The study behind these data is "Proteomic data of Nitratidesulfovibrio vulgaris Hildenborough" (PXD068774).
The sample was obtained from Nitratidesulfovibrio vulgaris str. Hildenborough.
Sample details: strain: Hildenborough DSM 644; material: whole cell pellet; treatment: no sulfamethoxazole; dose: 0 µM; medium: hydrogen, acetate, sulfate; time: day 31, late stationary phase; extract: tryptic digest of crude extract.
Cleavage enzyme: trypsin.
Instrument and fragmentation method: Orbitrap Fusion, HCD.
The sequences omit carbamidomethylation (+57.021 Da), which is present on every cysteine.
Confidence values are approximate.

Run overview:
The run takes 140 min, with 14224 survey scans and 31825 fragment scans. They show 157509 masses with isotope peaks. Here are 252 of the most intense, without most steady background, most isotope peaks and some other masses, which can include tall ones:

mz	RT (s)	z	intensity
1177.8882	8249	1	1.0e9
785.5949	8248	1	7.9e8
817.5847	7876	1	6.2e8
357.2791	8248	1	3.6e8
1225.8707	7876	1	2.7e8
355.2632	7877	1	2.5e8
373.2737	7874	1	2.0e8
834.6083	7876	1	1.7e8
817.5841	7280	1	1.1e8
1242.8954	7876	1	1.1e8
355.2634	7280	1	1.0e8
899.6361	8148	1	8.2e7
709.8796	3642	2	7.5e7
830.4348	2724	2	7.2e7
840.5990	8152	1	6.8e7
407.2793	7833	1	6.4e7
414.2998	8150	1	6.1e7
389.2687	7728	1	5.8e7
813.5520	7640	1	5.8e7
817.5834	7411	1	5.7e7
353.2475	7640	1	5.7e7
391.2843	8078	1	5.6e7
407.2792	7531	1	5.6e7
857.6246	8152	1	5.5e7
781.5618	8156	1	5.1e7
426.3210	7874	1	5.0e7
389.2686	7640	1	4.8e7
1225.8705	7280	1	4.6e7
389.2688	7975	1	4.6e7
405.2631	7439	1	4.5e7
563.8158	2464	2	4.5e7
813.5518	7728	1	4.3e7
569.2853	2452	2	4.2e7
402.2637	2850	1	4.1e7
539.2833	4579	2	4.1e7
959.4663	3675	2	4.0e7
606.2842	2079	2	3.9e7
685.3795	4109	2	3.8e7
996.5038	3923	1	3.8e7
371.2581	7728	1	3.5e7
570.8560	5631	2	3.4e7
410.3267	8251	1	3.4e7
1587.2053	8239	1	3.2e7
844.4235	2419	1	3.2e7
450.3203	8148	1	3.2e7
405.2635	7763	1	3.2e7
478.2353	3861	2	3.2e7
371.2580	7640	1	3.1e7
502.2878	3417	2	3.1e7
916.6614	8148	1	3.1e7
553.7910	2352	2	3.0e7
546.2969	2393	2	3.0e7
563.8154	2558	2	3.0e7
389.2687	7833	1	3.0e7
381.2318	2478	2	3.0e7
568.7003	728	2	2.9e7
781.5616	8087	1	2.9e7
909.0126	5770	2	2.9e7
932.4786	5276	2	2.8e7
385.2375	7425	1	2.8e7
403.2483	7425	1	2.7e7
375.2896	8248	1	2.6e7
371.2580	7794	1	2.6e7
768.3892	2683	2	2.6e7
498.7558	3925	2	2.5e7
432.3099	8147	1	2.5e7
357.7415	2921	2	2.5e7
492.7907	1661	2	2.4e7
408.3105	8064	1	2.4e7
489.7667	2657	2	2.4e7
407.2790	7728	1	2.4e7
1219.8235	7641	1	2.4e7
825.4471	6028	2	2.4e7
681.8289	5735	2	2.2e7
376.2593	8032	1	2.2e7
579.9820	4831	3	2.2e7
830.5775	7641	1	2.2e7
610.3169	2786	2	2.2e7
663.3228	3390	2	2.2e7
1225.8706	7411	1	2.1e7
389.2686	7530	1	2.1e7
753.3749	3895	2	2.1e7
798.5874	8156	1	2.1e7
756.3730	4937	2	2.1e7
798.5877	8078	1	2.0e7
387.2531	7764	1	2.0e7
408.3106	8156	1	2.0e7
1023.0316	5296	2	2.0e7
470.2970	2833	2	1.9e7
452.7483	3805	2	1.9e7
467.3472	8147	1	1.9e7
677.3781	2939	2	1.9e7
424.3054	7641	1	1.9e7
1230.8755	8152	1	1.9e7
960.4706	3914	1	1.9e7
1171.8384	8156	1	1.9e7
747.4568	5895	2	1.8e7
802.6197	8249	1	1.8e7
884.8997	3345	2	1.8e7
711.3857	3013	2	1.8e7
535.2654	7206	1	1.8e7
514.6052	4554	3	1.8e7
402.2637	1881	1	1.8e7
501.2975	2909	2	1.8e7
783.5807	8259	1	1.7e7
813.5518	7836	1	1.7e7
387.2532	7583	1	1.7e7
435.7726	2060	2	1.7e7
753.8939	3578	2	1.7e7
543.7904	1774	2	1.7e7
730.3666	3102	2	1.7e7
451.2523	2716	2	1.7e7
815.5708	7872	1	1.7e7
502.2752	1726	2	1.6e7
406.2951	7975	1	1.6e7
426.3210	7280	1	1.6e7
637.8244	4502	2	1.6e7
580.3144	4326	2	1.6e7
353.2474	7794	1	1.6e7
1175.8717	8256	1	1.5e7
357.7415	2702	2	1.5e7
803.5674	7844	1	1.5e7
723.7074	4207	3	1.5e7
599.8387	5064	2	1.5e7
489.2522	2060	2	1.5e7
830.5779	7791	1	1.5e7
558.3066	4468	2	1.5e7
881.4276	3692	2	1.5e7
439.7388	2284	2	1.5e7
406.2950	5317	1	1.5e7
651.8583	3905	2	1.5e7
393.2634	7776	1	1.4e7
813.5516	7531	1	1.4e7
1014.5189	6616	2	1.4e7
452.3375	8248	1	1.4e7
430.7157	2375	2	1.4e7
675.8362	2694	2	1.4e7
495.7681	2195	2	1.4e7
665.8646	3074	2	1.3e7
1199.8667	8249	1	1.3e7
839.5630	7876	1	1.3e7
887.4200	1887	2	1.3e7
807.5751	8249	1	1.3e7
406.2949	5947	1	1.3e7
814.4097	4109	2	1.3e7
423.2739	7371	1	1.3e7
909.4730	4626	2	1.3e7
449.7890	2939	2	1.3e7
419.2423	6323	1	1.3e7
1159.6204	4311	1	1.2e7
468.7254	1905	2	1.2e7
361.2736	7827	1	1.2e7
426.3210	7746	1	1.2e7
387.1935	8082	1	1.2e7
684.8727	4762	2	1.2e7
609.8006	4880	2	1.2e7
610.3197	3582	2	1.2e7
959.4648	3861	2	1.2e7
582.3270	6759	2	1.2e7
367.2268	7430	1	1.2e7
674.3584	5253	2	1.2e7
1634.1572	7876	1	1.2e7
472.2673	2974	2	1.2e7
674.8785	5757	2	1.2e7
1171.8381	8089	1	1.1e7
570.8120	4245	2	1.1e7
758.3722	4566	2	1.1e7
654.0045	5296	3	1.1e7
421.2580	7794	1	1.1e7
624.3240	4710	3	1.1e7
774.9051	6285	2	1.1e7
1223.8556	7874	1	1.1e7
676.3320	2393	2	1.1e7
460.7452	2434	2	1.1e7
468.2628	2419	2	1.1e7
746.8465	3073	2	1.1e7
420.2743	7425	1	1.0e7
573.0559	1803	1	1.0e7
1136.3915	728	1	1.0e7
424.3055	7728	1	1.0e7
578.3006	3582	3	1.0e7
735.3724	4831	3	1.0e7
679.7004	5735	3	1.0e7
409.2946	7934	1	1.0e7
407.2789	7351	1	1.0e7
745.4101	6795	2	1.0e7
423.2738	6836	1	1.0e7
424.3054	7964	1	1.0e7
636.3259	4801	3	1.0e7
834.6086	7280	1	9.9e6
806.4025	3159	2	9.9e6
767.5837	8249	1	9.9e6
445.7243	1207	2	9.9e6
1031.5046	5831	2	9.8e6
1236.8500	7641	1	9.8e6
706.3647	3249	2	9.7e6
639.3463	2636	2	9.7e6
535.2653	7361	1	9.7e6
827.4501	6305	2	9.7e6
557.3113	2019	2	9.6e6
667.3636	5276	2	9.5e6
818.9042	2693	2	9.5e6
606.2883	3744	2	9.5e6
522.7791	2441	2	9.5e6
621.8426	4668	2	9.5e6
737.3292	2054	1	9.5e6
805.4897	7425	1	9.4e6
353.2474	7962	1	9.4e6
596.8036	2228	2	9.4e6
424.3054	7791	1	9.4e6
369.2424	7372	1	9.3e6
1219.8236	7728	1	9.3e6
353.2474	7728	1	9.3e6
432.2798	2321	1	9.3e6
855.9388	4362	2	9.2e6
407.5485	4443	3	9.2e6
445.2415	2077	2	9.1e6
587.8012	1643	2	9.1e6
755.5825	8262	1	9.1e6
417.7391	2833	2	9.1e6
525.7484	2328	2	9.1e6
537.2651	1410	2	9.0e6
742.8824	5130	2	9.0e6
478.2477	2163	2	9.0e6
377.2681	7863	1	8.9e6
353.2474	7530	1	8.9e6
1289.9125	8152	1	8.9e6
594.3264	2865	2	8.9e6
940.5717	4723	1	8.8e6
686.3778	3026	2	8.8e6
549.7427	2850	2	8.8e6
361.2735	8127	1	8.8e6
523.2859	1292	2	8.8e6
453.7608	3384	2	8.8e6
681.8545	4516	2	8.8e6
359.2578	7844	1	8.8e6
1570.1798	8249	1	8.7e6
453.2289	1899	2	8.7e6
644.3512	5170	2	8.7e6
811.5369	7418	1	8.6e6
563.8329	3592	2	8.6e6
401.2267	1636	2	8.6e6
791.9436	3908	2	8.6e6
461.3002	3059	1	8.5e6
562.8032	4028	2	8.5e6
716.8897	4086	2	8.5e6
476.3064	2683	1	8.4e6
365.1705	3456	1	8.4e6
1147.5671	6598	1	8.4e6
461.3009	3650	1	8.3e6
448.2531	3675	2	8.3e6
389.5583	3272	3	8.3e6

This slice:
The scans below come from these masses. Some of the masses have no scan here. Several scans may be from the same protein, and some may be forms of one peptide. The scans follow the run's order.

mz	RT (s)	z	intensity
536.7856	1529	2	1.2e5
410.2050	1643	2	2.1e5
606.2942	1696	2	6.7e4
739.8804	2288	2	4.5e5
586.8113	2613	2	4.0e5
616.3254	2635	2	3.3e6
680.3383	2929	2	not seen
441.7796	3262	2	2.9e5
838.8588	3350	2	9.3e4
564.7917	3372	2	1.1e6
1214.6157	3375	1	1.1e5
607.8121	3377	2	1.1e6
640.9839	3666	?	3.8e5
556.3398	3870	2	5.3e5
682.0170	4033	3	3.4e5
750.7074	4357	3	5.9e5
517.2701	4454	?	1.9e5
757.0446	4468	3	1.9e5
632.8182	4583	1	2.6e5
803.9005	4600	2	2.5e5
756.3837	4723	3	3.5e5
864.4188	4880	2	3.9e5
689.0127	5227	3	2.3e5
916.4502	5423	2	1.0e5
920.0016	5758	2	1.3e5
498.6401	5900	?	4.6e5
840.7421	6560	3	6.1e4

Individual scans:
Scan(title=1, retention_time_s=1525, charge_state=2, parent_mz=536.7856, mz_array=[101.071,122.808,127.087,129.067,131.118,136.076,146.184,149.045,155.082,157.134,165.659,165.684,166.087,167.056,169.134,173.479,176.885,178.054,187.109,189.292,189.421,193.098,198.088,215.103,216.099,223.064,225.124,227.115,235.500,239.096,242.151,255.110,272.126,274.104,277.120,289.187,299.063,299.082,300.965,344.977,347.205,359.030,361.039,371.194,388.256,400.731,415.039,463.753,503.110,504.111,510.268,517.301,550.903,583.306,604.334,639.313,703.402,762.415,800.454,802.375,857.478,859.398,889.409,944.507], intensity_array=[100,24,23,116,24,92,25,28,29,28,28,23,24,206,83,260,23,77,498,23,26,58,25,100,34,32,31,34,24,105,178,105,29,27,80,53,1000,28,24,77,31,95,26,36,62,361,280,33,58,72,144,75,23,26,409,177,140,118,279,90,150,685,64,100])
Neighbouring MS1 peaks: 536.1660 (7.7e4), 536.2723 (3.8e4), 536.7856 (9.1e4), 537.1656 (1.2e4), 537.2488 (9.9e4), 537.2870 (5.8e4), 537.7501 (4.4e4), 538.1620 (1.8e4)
Proposed sequence: GASGPVSEVAAK (prob. 0.99)
Peak assignments: 289.19 -> y3, 388.26 -> y4, 517.30 -> y5, 604.33 -> y6, 703.40 -> y7, 800.45 -> y8, 400.73 -> y8^2, 857.48 -> y9, 944.51 -> y10, 129.07 -> b2, 216.10 -> b3, 463.75 -> y10-H2O^2, 198.09 -> b3-H2O, 255.11 -> b4-H2O, 101.07 -> a2, 242.15 -> internal VAA, 371.19 -> internal EVAA
Likely interfering peptide: DVGYEYATR (2+), giving 215.10 -> b2, 272.13 -> b3, 347.21 -> y3, 510.27 -> y4, 639.31 -> y5, 802.38 -> y6, 859.40 -> y7

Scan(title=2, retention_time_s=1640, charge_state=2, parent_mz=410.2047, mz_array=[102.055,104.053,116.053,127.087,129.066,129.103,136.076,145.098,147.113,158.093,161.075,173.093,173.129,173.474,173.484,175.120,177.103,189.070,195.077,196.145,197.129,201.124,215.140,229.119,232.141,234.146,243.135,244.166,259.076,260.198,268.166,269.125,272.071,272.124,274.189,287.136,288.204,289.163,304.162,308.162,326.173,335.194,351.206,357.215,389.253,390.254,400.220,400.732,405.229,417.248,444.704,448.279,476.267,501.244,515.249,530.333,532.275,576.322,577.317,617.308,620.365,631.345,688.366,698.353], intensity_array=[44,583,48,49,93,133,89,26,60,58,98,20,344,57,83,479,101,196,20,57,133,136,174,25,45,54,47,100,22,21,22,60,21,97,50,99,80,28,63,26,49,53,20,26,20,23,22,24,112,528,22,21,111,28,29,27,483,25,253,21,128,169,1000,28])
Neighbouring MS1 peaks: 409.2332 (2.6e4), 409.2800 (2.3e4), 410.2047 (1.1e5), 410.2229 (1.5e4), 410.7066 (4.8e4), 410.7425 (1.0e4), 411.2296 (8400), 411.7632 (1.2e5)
Proposed sequence: MGVDIER (prob. 0.99)
Peak assignments: 175.12 -> y1, 304.16 -> y2, 417.25 -> y3, 532.28 -> y4, 631.35 -> y5, 688.37 -> y6, 189.07 -> b2, 158.09 -> y1-NH3, 287.14 -> y2-NH3, 400.22 -> y3-NH3, 515.25 -> y4-NH3, 161.08 -> a2, 201.12 -> internal DI-CO, 215.14 -> internal IE-CO, 229.12 -> internal DI, 243.14 -> internal IE, 272.12 -> internal GVD, 102.06 -> imm. E, 104.05 -> imm. M

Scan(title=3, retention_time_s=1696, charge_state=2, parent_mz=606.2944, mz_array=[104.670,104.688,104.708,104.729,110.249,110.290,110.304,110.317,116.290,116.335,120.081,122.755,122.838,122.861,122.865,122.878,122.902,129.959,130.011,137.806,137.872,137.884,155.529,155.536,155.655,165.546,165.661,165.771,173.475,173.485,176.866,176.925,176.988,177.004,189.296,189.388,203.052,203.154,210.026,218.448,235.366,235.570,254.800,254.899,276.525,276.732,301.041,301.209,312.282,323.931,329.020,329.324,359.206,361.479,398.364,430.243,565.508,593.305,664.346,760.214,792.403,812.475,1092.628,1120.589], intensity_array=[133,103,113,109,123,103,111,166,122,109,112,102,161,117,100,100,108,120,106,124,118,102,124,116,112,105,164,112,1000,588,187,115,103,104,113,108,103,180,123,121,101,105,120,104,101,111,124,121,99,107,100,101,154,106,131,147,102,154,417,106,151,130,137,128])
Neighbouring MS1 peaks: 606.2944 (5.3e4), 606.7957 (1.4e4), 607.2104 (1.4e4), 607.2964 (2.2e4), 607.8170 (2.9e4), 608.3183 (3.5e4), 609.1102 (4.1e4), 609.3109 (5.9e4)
Proposed sequence: FGSQQAYAPSR (prob. 0.90)
Peak assignments: 359.21 -> y3, 430.24 -> y4, 593.31 -> y5, 664.35 -> y6, 792.40 -> y7, 120.08 -> imm. F

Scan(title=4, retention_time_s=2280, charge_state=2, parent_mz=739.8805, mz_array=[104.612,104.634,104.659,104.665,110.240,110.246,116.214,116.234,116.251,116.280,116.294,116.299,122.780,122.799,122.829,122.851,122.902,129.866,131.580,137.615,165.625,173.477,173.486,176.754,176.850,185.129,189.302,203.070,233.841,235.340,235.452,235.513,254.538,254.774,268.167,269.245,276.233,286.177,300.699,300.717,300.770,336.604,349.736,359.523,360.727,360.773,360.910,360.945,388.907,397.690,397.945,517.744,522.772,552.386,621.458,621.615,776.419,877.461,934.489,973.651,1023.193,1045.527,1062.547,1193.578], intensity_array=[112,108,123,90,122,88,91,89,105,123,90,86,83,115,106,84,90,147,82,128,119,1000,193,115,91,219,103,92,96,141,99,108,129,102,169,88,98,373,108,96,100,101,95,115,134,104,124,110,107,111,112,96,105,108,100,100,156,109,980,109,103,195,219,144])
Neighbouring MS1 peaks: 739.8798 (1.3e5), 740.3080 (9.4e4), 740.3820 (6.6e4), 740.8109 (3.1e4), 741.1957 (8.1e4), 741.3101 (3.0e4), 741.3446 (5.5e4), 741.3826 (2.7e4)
Proposed sequence: IATMQGTTSEVNVK (prob. 0.90)
Peak assignments: 776.42 -> y7, 877.46 -> y8, 934.49 -> y9, 1062.55 -> y10, 1193.58 -> y11, 185.13 -> b2, 286.18 -> b3, 1045.53 -> y10-NH3, 522.77 -> y10-H2O^2, 268.17 -> b3-H2O

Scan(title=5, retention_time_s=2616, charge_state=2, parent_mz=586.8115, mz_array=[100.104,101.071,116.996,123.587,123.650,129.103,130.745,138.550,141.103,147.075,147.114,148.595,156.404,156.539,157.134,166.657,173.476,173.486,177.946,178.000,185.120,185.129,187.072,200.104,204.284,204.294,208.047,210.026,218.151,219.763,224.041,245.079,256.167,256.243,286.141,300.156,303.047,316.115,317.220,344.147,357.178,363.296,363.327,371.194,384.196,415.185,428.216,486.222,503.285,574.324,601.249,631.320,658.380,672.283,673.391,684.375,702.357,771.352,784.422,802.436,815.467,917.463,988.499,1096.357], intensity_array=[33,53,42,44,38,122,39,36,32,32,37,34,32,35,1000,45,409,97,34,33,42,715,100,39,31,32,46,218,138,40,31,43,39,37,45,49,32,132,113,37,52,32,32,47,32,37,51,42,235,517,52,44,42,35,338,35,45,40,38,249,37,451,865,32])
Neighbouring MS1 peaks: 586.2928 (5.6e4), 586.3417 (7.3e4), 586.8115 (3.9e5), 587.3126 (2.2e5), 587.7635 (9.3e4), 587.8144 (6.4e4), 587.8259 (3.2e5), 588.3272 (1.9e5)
Proposed sequence: ALADEVAGEVAK (prob. 0.99)
Peak assignments: 147.11 -> y1, 218.15 -> y2, 317.22 -> y3, 503.29 -> y5, 574.32 -> y6, 673.39 -> y7, 802.44 -> y8, 917.46 -> y9, 988.50 -> y10, 185.13 -> b2, 256.17 -> b3, 371.19 -> b4, 129.10 -> y1-H2O, 784.42 -> y8-H2O, 157.13 -> a2, 187.07 -> internal AD, 245.08 -> internal DE, 286.14 -> internal GEV, 300.16 -> internal LAD, 316.12 -> internal ADE, 344.15 -> internal DEV, 357.18 -> internal EVAG, 415.19 -> internal ADEV

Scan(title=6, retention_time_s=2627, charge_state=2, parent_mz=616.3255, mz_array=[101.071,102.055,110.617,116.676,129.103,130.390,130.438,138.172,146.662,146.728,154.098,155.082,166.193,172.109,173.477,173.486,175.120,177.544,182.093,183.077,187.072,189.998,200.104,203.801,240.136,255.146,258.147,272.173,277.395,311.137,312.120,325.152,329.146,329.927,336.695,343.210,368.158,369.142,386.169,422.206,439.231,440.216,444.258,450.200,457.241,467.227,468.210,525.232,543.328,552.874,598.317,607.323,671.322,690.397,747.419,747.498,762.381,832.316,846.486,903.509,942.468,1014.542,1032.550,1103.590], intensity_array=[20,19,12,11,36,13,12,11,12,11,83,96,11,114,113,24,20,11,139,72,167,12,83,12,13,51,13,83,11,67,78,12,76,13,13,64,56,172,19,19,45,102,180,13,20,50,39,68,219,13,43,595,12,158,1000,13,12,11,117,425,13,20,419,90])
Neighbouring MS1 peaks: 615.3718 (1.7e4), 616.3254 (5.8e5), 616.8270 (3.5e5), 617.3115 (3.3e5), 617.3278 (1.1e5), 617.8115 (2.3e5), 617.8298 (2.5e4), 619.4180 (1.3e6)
Proposed sequence: QAEGVGFVTAPR (prob. 0.99)
Peak assignments: 175.12 -> y1, 272.17 -> y2, 343.21 -> y3, 444.26 -> y4, 543.33 -> y5, 690.40 -> y6, 747.42 -> y7, 846.49 -> y8, 903.51 -> y9, 1032.55 -> y10, 1103.59 -> y11, 200.10 -> b2, 329.15 -> b3, 386.17 -> b4, 255.15 -> y2-NH3, 336.70 -> y6-H2O^2, 1014.54 -> y10-H2O, 182.09 -> b2-H2O, 183.08 -> b2-NH3, 311.14 -> b3-H2O, 312.12 -> b3-NH3, 368.16 -> b4-H2O, 369.14 -> b4-NH3, 467.23 -> b5-H2O, 468.21 -> b5-NH3, 525.23 -> b6-NH3, 671.32 -> b7-H2O, 942.47 -> b10-H2O, 101.07 -> a1, 172.11 -> a2, 607.32 -> p-H2O^2, 187.07 -> internal EG, 102.06 -> imm. E

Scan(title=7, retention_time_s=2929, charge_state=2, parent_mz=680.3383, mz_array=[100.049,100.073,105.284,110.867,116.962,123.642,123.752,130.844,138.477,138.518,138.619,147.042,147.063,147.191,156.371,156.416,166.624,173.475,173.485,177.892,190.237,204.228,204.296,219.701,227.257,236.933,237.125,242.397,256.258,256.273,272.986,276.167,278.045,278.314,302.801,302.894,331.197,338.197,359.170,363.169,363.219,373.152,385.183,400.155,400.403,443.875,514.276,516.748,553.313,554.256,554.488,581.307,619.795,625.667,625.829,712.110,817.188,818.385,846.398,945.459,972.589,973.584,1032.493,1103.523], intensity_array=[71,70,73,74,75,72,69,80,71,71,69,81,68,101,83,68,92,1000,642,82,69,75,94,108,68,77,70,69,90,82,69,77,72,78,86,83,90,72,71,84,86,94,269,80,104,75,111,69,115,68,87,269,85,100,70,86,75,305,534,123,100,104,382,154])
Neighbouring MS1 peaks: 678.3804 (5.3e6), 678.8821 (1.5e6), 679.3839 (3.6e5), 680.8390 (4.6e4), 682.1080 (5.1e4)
Proposed sequence: VDISVSNMTHTR (prob. 0.90)
Peak assignments: 276.17 -> y2, 514.28 -> y4, 945.46 -> y8, 1032.49 -> y9, 516.75 -> y9^2, 846.40 -> b8

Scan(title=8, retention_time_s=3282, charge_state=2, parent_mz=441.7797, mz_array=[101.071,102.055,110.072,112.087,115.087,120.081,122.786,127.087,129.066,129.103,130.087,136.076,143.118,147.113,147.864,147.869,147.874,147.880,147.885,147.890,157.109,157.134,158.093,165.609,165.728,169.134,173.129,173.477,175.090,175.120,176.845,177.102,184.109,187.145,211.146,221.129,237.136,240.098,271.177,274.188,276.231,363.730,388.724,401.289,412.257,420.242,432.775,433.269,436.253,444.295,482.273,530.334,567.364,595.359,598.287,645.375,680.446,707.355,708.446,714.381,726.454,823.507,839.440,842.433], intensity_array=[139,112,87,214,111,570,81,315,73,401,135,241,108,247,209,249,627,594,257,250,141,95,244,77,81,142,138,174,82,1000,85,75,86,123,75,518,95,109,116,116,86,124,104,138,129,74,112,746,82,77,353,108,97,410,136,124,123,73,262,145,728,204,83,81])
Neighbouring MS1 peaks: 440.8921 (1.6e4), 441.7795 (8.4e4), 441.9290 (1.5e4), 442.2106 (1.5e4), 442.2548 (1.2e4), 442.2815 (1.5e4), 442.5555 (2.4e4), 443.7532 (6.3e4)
Proposed sequence: RPVEILR (prob. 0.98)
Peak assignments: 175.12 -> y1, 401.29 -> y3, 530.33 -> y4, 726.45 -> y6, 363.73 -> y6^2, 482.27 -> b4, 595.36 -> b5, 708.45 -> b6, 157.11 -> y1-H2O, 158.09 -> y1-NH3, 271.18 -> y2-NH3, 237.14 -> b2-NH3, 567.36 -> a5, 680.45 -> a6, 432.78 -> p-H2O^2, 433.27 -> p-NH3^2, 102.06 -> imm. E, 112.09 -> imm. R-NH3

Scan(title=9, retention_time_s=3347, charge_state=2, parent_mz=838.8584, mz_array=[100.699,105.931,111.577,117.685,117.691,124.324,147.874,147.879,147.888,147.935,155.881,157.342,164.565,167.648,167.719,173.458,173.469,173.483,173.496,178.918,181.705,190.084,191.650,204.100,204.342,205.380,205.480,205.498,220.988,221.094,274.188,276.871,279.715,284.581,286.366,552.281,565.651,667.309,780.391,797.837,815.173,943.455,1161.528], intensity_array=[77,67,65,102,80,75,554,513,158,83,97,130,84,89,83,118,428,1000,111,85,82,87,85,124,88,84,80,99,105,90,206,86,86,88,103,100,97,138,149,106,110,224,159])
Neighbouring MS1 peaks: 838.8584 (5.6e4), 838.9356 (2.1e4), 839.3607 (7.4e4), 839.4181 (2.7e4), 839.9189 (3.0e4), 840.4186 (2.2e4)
Proposed sequence: EAEADSMYLDYDVR (prob. 0.90)
Peak assignments: 274.19 -> y2, 552.28 -> y4, 667.31 -> y5, 780.39 -> y6, 943.46 -> y7, 1161.53 -> y9

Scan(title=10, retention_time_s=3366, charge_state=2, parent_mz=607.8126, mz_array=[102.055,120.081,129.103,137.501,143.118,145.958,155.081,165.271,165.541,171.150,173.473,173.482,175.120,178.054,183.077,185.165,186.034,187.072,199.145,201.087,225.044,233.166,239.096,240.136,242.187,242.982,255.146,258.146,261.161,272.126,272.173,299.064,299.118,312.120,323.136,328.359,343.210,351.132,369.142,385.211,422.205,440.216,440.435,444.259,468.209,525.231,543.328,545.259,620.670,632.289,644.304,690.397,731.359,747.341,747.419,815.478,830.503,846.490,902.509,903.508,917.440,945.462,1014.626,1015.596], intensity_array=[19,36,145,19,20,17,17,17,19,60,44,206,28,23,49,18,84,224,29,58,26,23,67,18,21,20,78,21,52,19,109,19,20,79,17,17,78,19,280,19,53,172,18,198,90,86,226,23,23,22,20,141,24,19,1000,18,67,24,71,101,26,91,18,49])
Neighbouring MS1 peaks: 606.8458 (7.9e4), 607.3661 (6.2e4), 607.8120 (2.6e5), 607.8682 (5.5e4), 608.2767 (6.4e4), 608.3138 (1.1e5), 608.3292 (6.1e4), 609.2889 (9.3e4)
Compared with scan 6, the neutral mass is about 17.03 Da lighter. The peaks in common include scan 6's y2, y3, y4, y5, y6, y7, y8 and y9. Shifted by that mass: scan 6's b2 to 183.08, b3 to 312.12, b4 to 369.14.
Proposed sequence: (pyro)-QAEGVGFVTAPR (prob. 0.99)
Peak assignments: 175.12 -> y1, 272.17 -> y2, 343.21 -> y3, 444.26 -> y4, 543.33 -> y5, 690.40 -> y6, 747.42 -> y7, 846.49 -> y8, 903.51 -> y9, 183.08 -> b2, 312.12 -> b3, 369.14 -> b4, 468.21 -> b5, 525.23 -> b6, 255.15 -> y2-NH3, 351.13 -> b4-H2O, 155.08 -> a2, 440.22 -> a5, 187.07 -> internal EG, 201.09 -> internal AE, 102.06 -> imm. E, 120.08 -> imm. F

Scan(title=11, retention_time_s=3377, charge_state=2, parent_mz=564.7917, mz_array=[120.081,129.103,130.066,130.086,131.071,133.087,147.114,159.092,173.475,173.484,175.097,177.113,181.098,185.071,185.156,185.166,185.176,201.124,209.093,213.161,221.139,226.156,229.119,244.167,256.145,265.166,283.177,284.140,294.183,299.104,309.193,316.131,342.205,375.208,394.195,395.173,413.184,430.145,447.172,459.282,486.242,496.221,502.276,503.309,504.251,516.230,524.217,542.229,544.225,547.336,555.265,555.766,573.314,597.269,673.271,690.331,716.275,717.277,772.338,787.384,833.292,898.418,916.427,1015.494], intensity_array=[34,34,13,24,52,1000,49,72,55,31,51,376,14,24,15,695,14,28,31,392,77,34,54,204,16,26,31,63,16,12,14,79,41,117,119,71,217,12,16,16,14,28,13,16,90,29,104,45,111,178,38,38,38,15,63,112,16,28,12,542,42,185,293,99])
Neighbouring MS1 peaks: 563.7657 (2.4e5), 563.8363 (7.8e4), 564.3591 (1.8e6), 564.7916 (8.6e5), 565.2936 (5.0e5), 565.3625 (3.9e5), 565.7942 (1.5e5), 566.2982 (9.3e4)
Proposed sequence: IVEPWEMPK (prob. 0.99)
Peak assignments: 147.11 -> y1, 244.17 -> y2, 375.21 -> y3, 504.25 -> y4, 690.33 -> y5, 787.38 -> y6, 394.20 -> y6^2, 916.43 -> y7, 1015.49 -> y8, 213.16 -> b2, 342.21 -> b3, 129.10 -> y1-H2O, 130.09 -> y1-NH3, 226.16 -> y2-H2O, 486.24 -> y4-H2O, 898.42 -> y7-H2O, 185.17 -> a2, 201.12 -> internal VE-CO, 229.12 -> internal VE, 256.15 -> internal PW-CO, 284.14 -> internal PW, 316.13 -> internal WE, 395.17 -> internal EPW-H2O, 413.18 -> internal EPW, 447.17 -> internal WEM, 542.23 -> internal EPWE, 544.23 -> internal PWEM, 159.09 -> imm. W

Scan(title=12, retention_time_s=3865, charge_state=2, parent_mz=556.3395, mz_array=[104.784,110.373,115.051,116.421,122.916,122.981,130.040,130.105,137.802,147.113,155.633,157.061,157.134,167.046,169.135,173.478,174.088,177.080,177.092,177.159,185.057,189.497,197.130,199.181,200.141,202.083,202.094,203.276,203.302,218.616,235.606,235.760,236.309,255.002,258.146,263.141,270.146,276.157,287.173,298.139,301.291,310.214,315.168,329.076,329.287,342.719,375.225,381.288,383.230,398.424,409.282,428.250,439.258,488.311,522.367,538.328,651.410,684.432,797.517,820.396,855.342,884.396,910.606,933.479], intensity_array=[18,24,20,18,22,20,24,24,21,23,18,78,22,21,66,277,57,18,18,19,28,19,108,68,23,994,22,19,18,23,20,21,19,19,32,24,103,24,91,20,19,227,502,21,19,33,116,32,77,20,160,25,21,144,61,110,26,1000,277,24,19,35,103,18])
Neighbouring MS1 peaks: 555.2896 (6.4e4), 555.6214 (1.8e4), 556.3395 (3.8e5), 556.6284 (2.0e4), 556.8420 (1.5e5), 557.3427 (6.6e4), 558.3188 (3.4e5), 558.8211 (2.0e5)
Proposed sequence: SNIIPVLVEK (prob. 0.99)
Peak assignments: 147.11 -> y1, 276.16 -> y2, 375.23 -> y3, 488.31 -> y4, 684.43 -> y6, 342.72 -> y6^2, 797.52 -> y7, 910.61 -> y8, 202.08 -> b2, 315.17 -> b3, 428.25 -> b4, 258.15 -> y2-H2O, 185.06 -> b2-NH3, 298.14 -> b3-NH3, 174.09 -> a2, 287.17 -> a3, 169.14 -> internal PV-CO, 197.13 -> internal PV, 310.21 -> internal IPV, 409.28 -> internal PVLV, 538.33 -> internal PVLVE

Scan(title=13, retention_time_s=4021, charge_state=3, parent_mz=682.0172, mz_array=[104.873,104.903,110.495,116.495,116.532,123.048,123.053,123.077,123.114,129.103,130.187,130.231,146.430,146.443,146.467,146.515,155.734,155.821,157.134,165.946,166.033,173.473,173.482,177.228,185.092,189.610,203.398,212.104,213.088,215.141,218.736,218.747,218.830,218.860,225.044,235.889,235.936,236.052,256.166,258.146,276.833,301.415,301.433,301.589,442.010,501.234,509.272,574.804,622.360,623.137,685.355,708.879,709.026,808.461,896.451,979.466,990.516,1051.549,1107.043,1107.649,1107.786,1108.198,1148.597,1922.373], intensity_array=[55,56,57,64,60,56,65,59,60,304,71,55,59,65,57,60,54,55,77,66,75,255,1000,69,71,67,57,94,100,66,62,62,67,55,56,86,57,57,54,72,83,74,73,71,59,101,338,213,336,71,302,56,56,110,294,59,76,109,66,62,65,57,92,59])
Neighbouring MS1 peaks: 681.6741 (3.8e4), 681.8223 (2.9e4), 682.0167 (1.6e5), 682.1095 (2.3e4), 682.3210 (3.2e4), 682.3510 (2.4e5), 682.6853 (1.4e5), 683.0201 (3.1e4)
Proposed sequence: ALKEAGDPNPDQSVISFQK (prob. 0.90)
Peak assignments: 509.27 -> y4, 622.36 -> y5, 808.46 -> y7, 1051.55 -> y9, 1148.60 -> y10, 574.80 -> y10^2, 685.36 -> b7, 896.45 -> b9, 129.10 -> y1-H2O, 258.15 -> y2-NH3, 157.13 -> a2

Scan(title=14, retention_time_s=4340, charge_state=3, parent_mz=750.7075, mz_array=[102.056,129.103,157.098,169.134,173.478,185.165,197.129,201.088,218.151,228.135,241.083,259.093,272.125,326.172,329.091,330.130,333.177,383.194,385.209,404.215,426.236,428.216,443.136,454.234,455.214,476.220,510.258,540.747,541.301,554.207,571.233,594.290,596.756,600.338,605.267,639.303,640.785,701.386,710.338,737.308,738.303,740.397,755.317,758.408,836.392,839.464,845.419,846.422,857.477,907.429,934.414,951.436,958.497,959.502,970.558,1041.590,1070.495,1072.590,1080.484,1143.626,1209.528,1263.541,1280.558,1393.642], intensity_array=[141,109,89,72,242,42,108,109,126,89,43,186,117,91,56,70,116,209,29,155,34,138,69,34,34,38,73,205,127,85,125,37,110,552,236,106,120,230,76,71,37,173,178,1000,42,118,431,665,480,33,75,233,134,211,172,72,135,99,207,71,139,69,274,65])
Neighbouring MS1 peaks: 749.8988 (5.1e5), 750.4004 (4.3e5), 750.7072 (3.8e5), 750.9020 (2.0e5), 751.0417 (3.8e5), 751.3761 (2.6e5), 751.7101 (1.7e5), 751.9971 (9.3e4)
Proposed sequence: CAN(-nh3)NKPSPVEEALVGTPVADAK (prob. 0.55); else CANN(-nh3)KPSPVEEALVGTPVADAK (prob. 0.20)
Peak assignments for the leading candidate: 218.15 -> y2, 333.18 -> y3, 404.22 -> y4, 600.34 -> y6, 701.39 -> y7, 758.41 -> y8, 857.48 -> y9, 970.56 -> y10, 1041.59 -> y11, 329.09 -> b3, 443.14 -> b4, 571.23 -> b5, 755.32 -> b7, 951.44 -> b9, 476.22 -> b9^2, 1080.48 -> b10, 540.75 -> b10^2, 1209.53 -> b11, 605.27 -> b11^2, 1280.56 -> b12, 640.79 -> b12^2, 1393.64 -> b13, 129.10 -> y1-H2O, 740.40 -> y8-H2O, 839.46 -> y9-H2O, 554.21 -> b5-NH3, 737.31 -> b7-H2O, 934.41 -> b9-NH3, 596.76 -> b11-NH3^2, 1263.54 -> b12-NH3, 157.10 -> internal VG, 169.13 -> internal PV-CO, 197.13 -> internal PV, 201.09 -> internal EA, 241.08 -> internal EE-H2O, 259.09 -> internal EE, 326.17 -> internal PVE, 330.13 -> internal EEA, 383.19 -> internal PVAD, 454.23 -> internal PVADA, 455.21 -> internal PVEE, 510.26 -> internal PSPVE, 639.30 -> internal PSPVEE, 102.06 -> imm. E

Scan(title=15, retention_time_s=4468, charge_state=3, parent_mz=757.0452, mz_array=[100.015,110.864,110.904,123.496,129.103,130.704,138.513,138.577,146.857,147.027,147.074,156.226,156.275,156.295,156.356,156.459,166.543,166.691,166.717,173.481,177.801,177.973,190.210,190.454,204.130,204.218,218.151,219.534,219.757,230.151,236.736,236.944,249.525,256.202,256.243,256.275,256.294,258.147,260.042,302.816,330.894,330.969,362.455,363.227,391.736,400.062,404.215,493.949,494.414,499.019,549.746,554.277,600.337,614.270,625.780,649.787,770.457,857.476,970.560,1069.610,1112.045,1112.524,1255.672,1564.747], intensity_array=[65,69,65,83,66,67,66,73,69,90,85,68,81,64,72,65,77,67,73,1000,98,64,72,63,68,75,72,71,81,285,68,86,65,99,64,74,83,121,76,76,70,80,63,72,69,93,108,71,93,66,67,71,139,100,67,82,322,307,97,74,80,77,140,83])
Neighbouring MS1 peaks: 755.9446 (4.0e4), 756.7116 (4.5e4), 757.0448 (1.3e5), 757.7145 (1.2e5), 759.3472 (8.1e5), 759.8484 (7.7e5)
Proposed sequence: CANN(deam)KPSPVEEALVGTPVADAK isolated at M+1 (prob. 0.45); else CAN(deam)NKPSPVEEALVGTPVADAK isolated at M+1 (prob. 0.40)
Peak assignments for the leading candidate: 218.15 -> y2, 404.22 -> y4, 600.34 -> y6, 857.48 -> y9, 970.56 -> y10, 549.75 -> b10^2, 614.27 -> b11^2, 649.79 -> b12^2, 129.10 -> y1-H2O

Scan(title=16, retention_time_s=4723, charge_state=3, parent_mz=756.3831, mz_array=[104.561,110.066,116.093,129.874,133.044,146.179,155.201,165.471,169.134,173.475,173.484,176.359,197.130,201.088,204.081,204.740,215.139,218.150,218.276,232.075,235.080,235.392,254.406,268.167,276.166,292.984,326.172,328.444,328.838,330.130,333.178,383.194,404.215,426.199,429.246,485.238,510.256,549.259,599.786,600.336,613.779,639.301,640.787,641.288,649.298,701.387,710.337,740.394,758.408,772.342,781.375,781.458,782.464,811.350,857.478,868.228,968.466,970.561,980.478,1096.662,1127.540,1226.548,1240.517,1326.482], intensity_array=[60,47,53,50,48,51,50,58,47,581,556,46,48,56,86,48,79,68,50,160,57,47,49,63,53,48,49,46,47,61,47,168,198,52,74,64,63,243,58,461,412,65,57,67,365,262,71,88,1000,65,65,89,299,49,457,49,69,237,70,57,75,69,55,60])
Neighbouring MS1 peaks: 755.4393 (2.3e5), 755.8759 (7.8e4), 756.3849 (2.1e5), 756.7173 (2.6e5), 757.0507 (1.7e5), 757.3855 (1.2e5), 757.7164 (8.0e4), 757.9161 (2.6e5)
Proposed sequence: CANNKPSPVEEALVGTPVADAK (prob. 0.99)
Peak assignments: 218.15 -> y2, 333.18 -> y3, 404.22 -> y4, 600.34 -> y6, 701.39 -> y7, 758.41 -> y8, 857.48 -> y9, 429.25 -> y9^2, 970.56 -> y10, 232.08 -> b2, 772.34 -> b7, 968.47 -> b9, 549.26 -> b10^2, 1226.55 -> b11, 613.78 -> b11^2, 649.30 -> b12^2, 740.39 -> y8-H2O, 426.20 -> b8-H2O^2, 640.79 -> b12-NH3^2, 133.04 -> a1, 204.08 -> a2, 169.13 -> internal PV-CO, 197.13 -> internal PV, 201.09 -> internal EA, 268.17 -> internal PVA, 326.17 -> internal PVE, 330.13 -> internal EEA, 383.19 -> internal PVAD, 510.26 -> internal PSPVE, 639.30 -> internal PSPVEE, 641.29 -> b12-NH3^2 13C

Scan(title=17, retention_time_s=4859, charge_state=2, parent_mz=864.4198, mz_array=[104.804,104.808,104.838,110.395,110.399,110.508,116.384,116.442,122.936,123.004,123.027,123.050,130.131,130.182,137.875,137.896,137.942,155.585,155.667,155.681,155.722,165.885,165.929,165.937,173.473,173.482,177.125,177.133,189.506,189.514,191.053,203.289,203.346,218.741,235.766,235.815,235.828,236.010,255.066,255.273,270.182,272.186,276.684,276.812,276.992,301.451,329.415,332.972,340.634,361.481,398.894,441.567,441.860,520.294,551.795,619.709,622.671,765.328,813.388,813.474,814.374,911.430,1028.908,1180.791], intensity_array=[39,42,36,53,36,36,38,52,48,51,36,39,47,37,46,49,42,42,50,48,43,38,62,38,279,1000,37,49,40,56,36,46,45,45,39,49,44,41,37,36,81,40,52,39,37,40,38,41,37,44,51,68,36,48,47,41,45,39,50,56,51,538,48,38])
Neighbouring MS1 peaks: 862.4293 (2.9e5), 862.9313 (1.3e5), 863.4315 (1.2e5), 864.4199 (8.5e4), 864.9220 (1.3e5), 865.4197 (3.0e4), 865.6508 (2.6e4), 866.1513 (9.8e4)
Proposed sequence: VGLMTDSIPGGFYNEK (prob. 0.50)
Peak assignments: 814.37 -> y7, 911.43 -> y8, 270.18 -> b3

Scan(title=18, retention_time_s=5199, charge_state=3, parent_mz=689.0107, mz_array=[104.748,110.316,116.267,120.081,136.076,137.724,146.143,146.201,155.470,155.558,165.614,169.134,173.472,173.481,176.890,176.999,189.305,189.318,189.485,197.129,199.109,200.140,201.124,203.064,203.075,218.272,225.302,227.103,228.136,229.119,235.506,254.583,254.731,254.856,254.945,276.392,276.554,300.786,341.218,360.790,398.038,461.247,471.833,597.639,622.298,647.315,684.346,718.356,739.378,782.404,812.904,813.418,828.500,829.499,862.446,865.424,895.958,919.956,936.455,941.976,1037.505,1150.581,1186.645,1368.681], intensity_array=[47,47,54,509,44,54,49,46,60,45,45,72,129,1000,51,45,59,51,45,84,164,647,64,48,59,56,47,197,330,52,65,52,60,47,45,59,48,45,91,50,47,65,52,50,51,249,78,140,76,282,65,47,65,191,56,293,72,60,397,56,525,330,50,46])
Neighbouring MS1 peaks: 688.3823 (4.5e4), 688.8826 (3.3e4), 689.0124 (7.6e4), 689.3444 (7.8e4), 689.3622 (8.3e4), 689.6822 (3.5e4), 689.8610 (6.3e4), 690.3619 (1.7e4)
Proposed sequence: unidentified
Several fragments fit a peptide of similar m/z: NILTAFAGESQAR (2+), giving 228.14 -> b2, 341.22 -> b3, 461.25 -> y4, 647.32 -> y6, 936.46 -> y9, 1037.51 -> y10, 1150.58 -> y11

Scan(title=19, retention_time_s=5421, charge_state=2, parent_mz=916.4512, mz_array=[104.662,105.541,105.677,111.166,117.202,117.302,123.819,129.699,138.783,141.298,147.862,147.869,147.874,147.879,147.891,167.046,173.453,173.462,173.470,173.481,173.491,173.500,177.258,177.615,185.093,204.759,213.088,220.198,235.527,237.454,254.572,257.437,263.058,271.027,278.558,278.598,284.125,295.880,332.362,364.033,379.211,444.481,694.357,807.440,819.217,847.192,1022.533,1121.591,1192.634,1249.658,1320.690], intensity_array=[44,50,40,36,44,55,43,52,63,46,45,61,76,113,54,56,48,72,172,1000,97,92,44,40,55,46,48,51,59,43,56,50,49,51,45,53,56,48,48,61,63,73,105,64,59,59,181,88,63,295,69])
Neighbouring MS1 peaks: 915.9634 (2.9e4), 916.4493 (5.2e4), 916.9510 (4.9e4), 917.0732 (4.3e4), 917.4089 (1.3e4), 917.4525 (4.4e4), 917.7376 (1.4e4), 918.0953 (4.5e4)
Proposed sequence: DPANNAGAVNTIISDFGR (prob. 0.99)
Peak assignments: 379.21 -> y3, 694.36 -> y6, 807.44 -> y7, 1022.53 -> y9, 1121.59 -> y10, 1192.63 -> y11, 1249.66 -> y12, 1320.69 -> y13, 213.09 -> b2, 284.13 -> b3, 185.09 -> a2

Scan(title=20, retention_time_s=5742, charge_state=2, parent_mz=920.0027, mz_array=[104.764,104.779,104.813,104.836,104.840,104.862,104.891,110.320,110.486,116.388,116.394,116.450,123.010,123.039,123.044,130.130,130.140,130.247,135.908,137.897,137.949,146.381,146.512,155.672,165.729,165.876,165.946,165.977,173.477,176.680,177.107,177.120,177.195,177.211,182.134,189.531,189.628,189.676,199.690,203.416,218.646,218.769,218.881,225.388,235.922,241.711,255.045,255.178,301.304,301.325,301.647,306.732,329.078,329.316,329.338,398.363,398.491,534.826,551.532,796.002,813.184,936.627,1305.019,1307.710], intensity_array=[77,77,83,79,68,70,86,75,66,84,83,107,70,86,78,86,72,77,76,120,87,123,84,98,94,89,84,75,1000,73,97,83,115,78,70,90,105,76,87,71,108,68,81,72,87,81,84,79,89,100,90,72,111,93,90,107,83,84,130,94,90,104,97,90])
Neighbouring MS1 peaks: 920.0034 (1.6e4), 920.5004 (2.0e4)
Proposed sequence: ISMSIPLFFTAVRNSR (prob. 0.60)
Peak assignments: 1307.71 -> b12

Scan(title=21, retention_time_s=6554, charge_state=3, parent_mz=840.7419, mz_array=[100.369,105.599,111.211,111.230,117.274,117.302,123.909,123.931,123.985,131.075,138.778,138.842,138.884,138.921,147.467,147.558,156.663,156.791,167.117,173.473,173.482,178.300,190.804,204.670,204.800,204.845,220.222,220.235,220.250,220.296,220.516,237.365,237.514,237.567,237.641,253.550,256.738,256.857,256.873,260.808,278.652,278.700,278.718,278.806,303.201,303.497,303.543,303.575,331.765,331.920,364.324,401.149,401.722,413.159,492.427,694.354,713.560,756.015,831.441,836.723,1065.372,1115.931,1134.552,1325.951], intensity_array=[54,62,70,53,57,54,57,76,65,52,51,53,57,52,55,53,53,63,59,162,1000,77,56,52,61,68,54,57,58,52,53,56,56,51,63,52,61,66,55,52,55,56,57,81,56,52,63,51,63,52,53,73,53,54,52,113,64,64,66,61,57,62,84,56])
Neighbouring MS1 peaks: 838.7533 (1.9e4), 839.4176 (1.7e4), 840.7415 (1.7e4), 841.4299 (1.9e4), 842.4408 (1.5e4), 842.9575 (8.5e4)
Proposed sequence: unassigned

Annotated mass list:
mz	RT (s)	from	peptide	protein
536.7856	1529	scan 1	GASGPVSEVAAK	MTH1175-like domain family protein (Q72FH2)
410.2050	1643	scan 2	MGVDIER	Amino acid ABC transporter, amino acid-binding protein (Q72E27)
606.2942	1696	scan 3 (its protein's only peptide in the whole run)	FGSQQAYAPSR	Phosphoenolpyruvate synthase (Q725J3) (rests on one peptide)
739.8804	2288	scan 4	IATMQGTTSEVNVK	Amino acid ABC transporter, amino acid-binding protein (Q72E27)
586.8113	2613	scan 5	ALADEVAGEVAK	Uncharacterized protein (Q72DD6)
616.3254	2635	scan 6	QAEGVGFVTAPR	hynA-1
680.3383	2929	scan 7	VDISVSNMTHTR	Amino acid ABC transporter, amino acid-binding protein (Q72E27)
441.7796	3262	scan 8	RPVEILR	hynA-1
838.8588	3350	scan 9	EAEADSMYLDYDVR	Uncharacterized protein (Q72DD6)
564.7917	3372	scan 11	IVEPWEMPK	hynA-1
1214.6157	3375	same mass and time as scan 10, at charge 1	(pyro)-QAEGVGFVTAPR	hynA-1
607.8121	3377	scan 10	(pyro)-QAEGVGFVTAPR	hynA-1
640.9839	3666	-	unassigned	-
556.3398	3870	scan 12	SNIIPVLVEK	MTH1175-like domain family protein (Q72FH2)
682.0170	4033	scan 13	ALKEAGDPNPDQSVISFQK	Amino acid ABC transporter, amino acid-binding protein (Q72E27)
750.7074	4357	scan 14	CAN(-nh3)NKPSPVEEALVGTPVADAK (uncertain)	hynA-1, if the peptide is right
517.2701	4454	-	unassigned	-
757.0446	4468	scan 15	CANN(deam)KPSPVEEALVGTPVADAK isolated at M+1 (only a guess)	hynA-1, if the peptide is right
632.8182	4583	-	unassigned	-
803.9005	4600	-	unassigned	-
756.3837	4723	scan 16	CANNKPSPVEEALVGTPVADAK	hynA-1
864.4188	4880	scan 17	VGLMTDSIPGGFYNEK (uncertain)	Amino acid ABC transporter, amino acid-binding protein (Q72E27), if the peptide is right
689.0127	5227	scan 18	unassigned	-
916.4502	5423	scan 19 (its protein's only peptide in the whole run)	DPANNAGAVNTIISDFGR	CopG family transcriptional regulator (Q72B72) (rests on one peptide)
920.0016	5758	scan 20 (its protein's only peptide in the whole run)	ISMSIPLFFTAVRNSR (uncertain)	Phospholipase, patatin family (Q72WM3), if the peptide is right (rests on one peptide)
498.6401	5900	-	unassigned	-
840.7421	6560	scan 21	unassigned	-

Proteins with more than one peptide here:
- Scans 1 and 12: 2 peptides of MTH1175-like domain family protein (DVU_0241, Q72FH2). These scans cover residues 50-59 and 87-98 of its 125 residues.
- Scans 2, 4, 7 and 13: 4 peptides of Amino acid ABC transporter, amino acid-binding protein (DVU_0752, Q72E27). These scans cover residues 71-77, 94-105, 142-155 and 157-175 of its 275 residues. Scan 17 may belong here too.
- Scans 5 and 9: 2 peptides of Uncharacterized protein (DVU_0993, Q72DD6). These scans cover residues 66-77 and 124-137 of its 240 residues.
- Scans 6, 8, 10, 11 and 16: 4 peptides of Periplasmic [NiFe] hydrogenase large subunit (hynA-1, Q72AS0). These scans cover residues 458-478 and 509-537 of its 566 residues. Scans 14 and 15 may belong here too.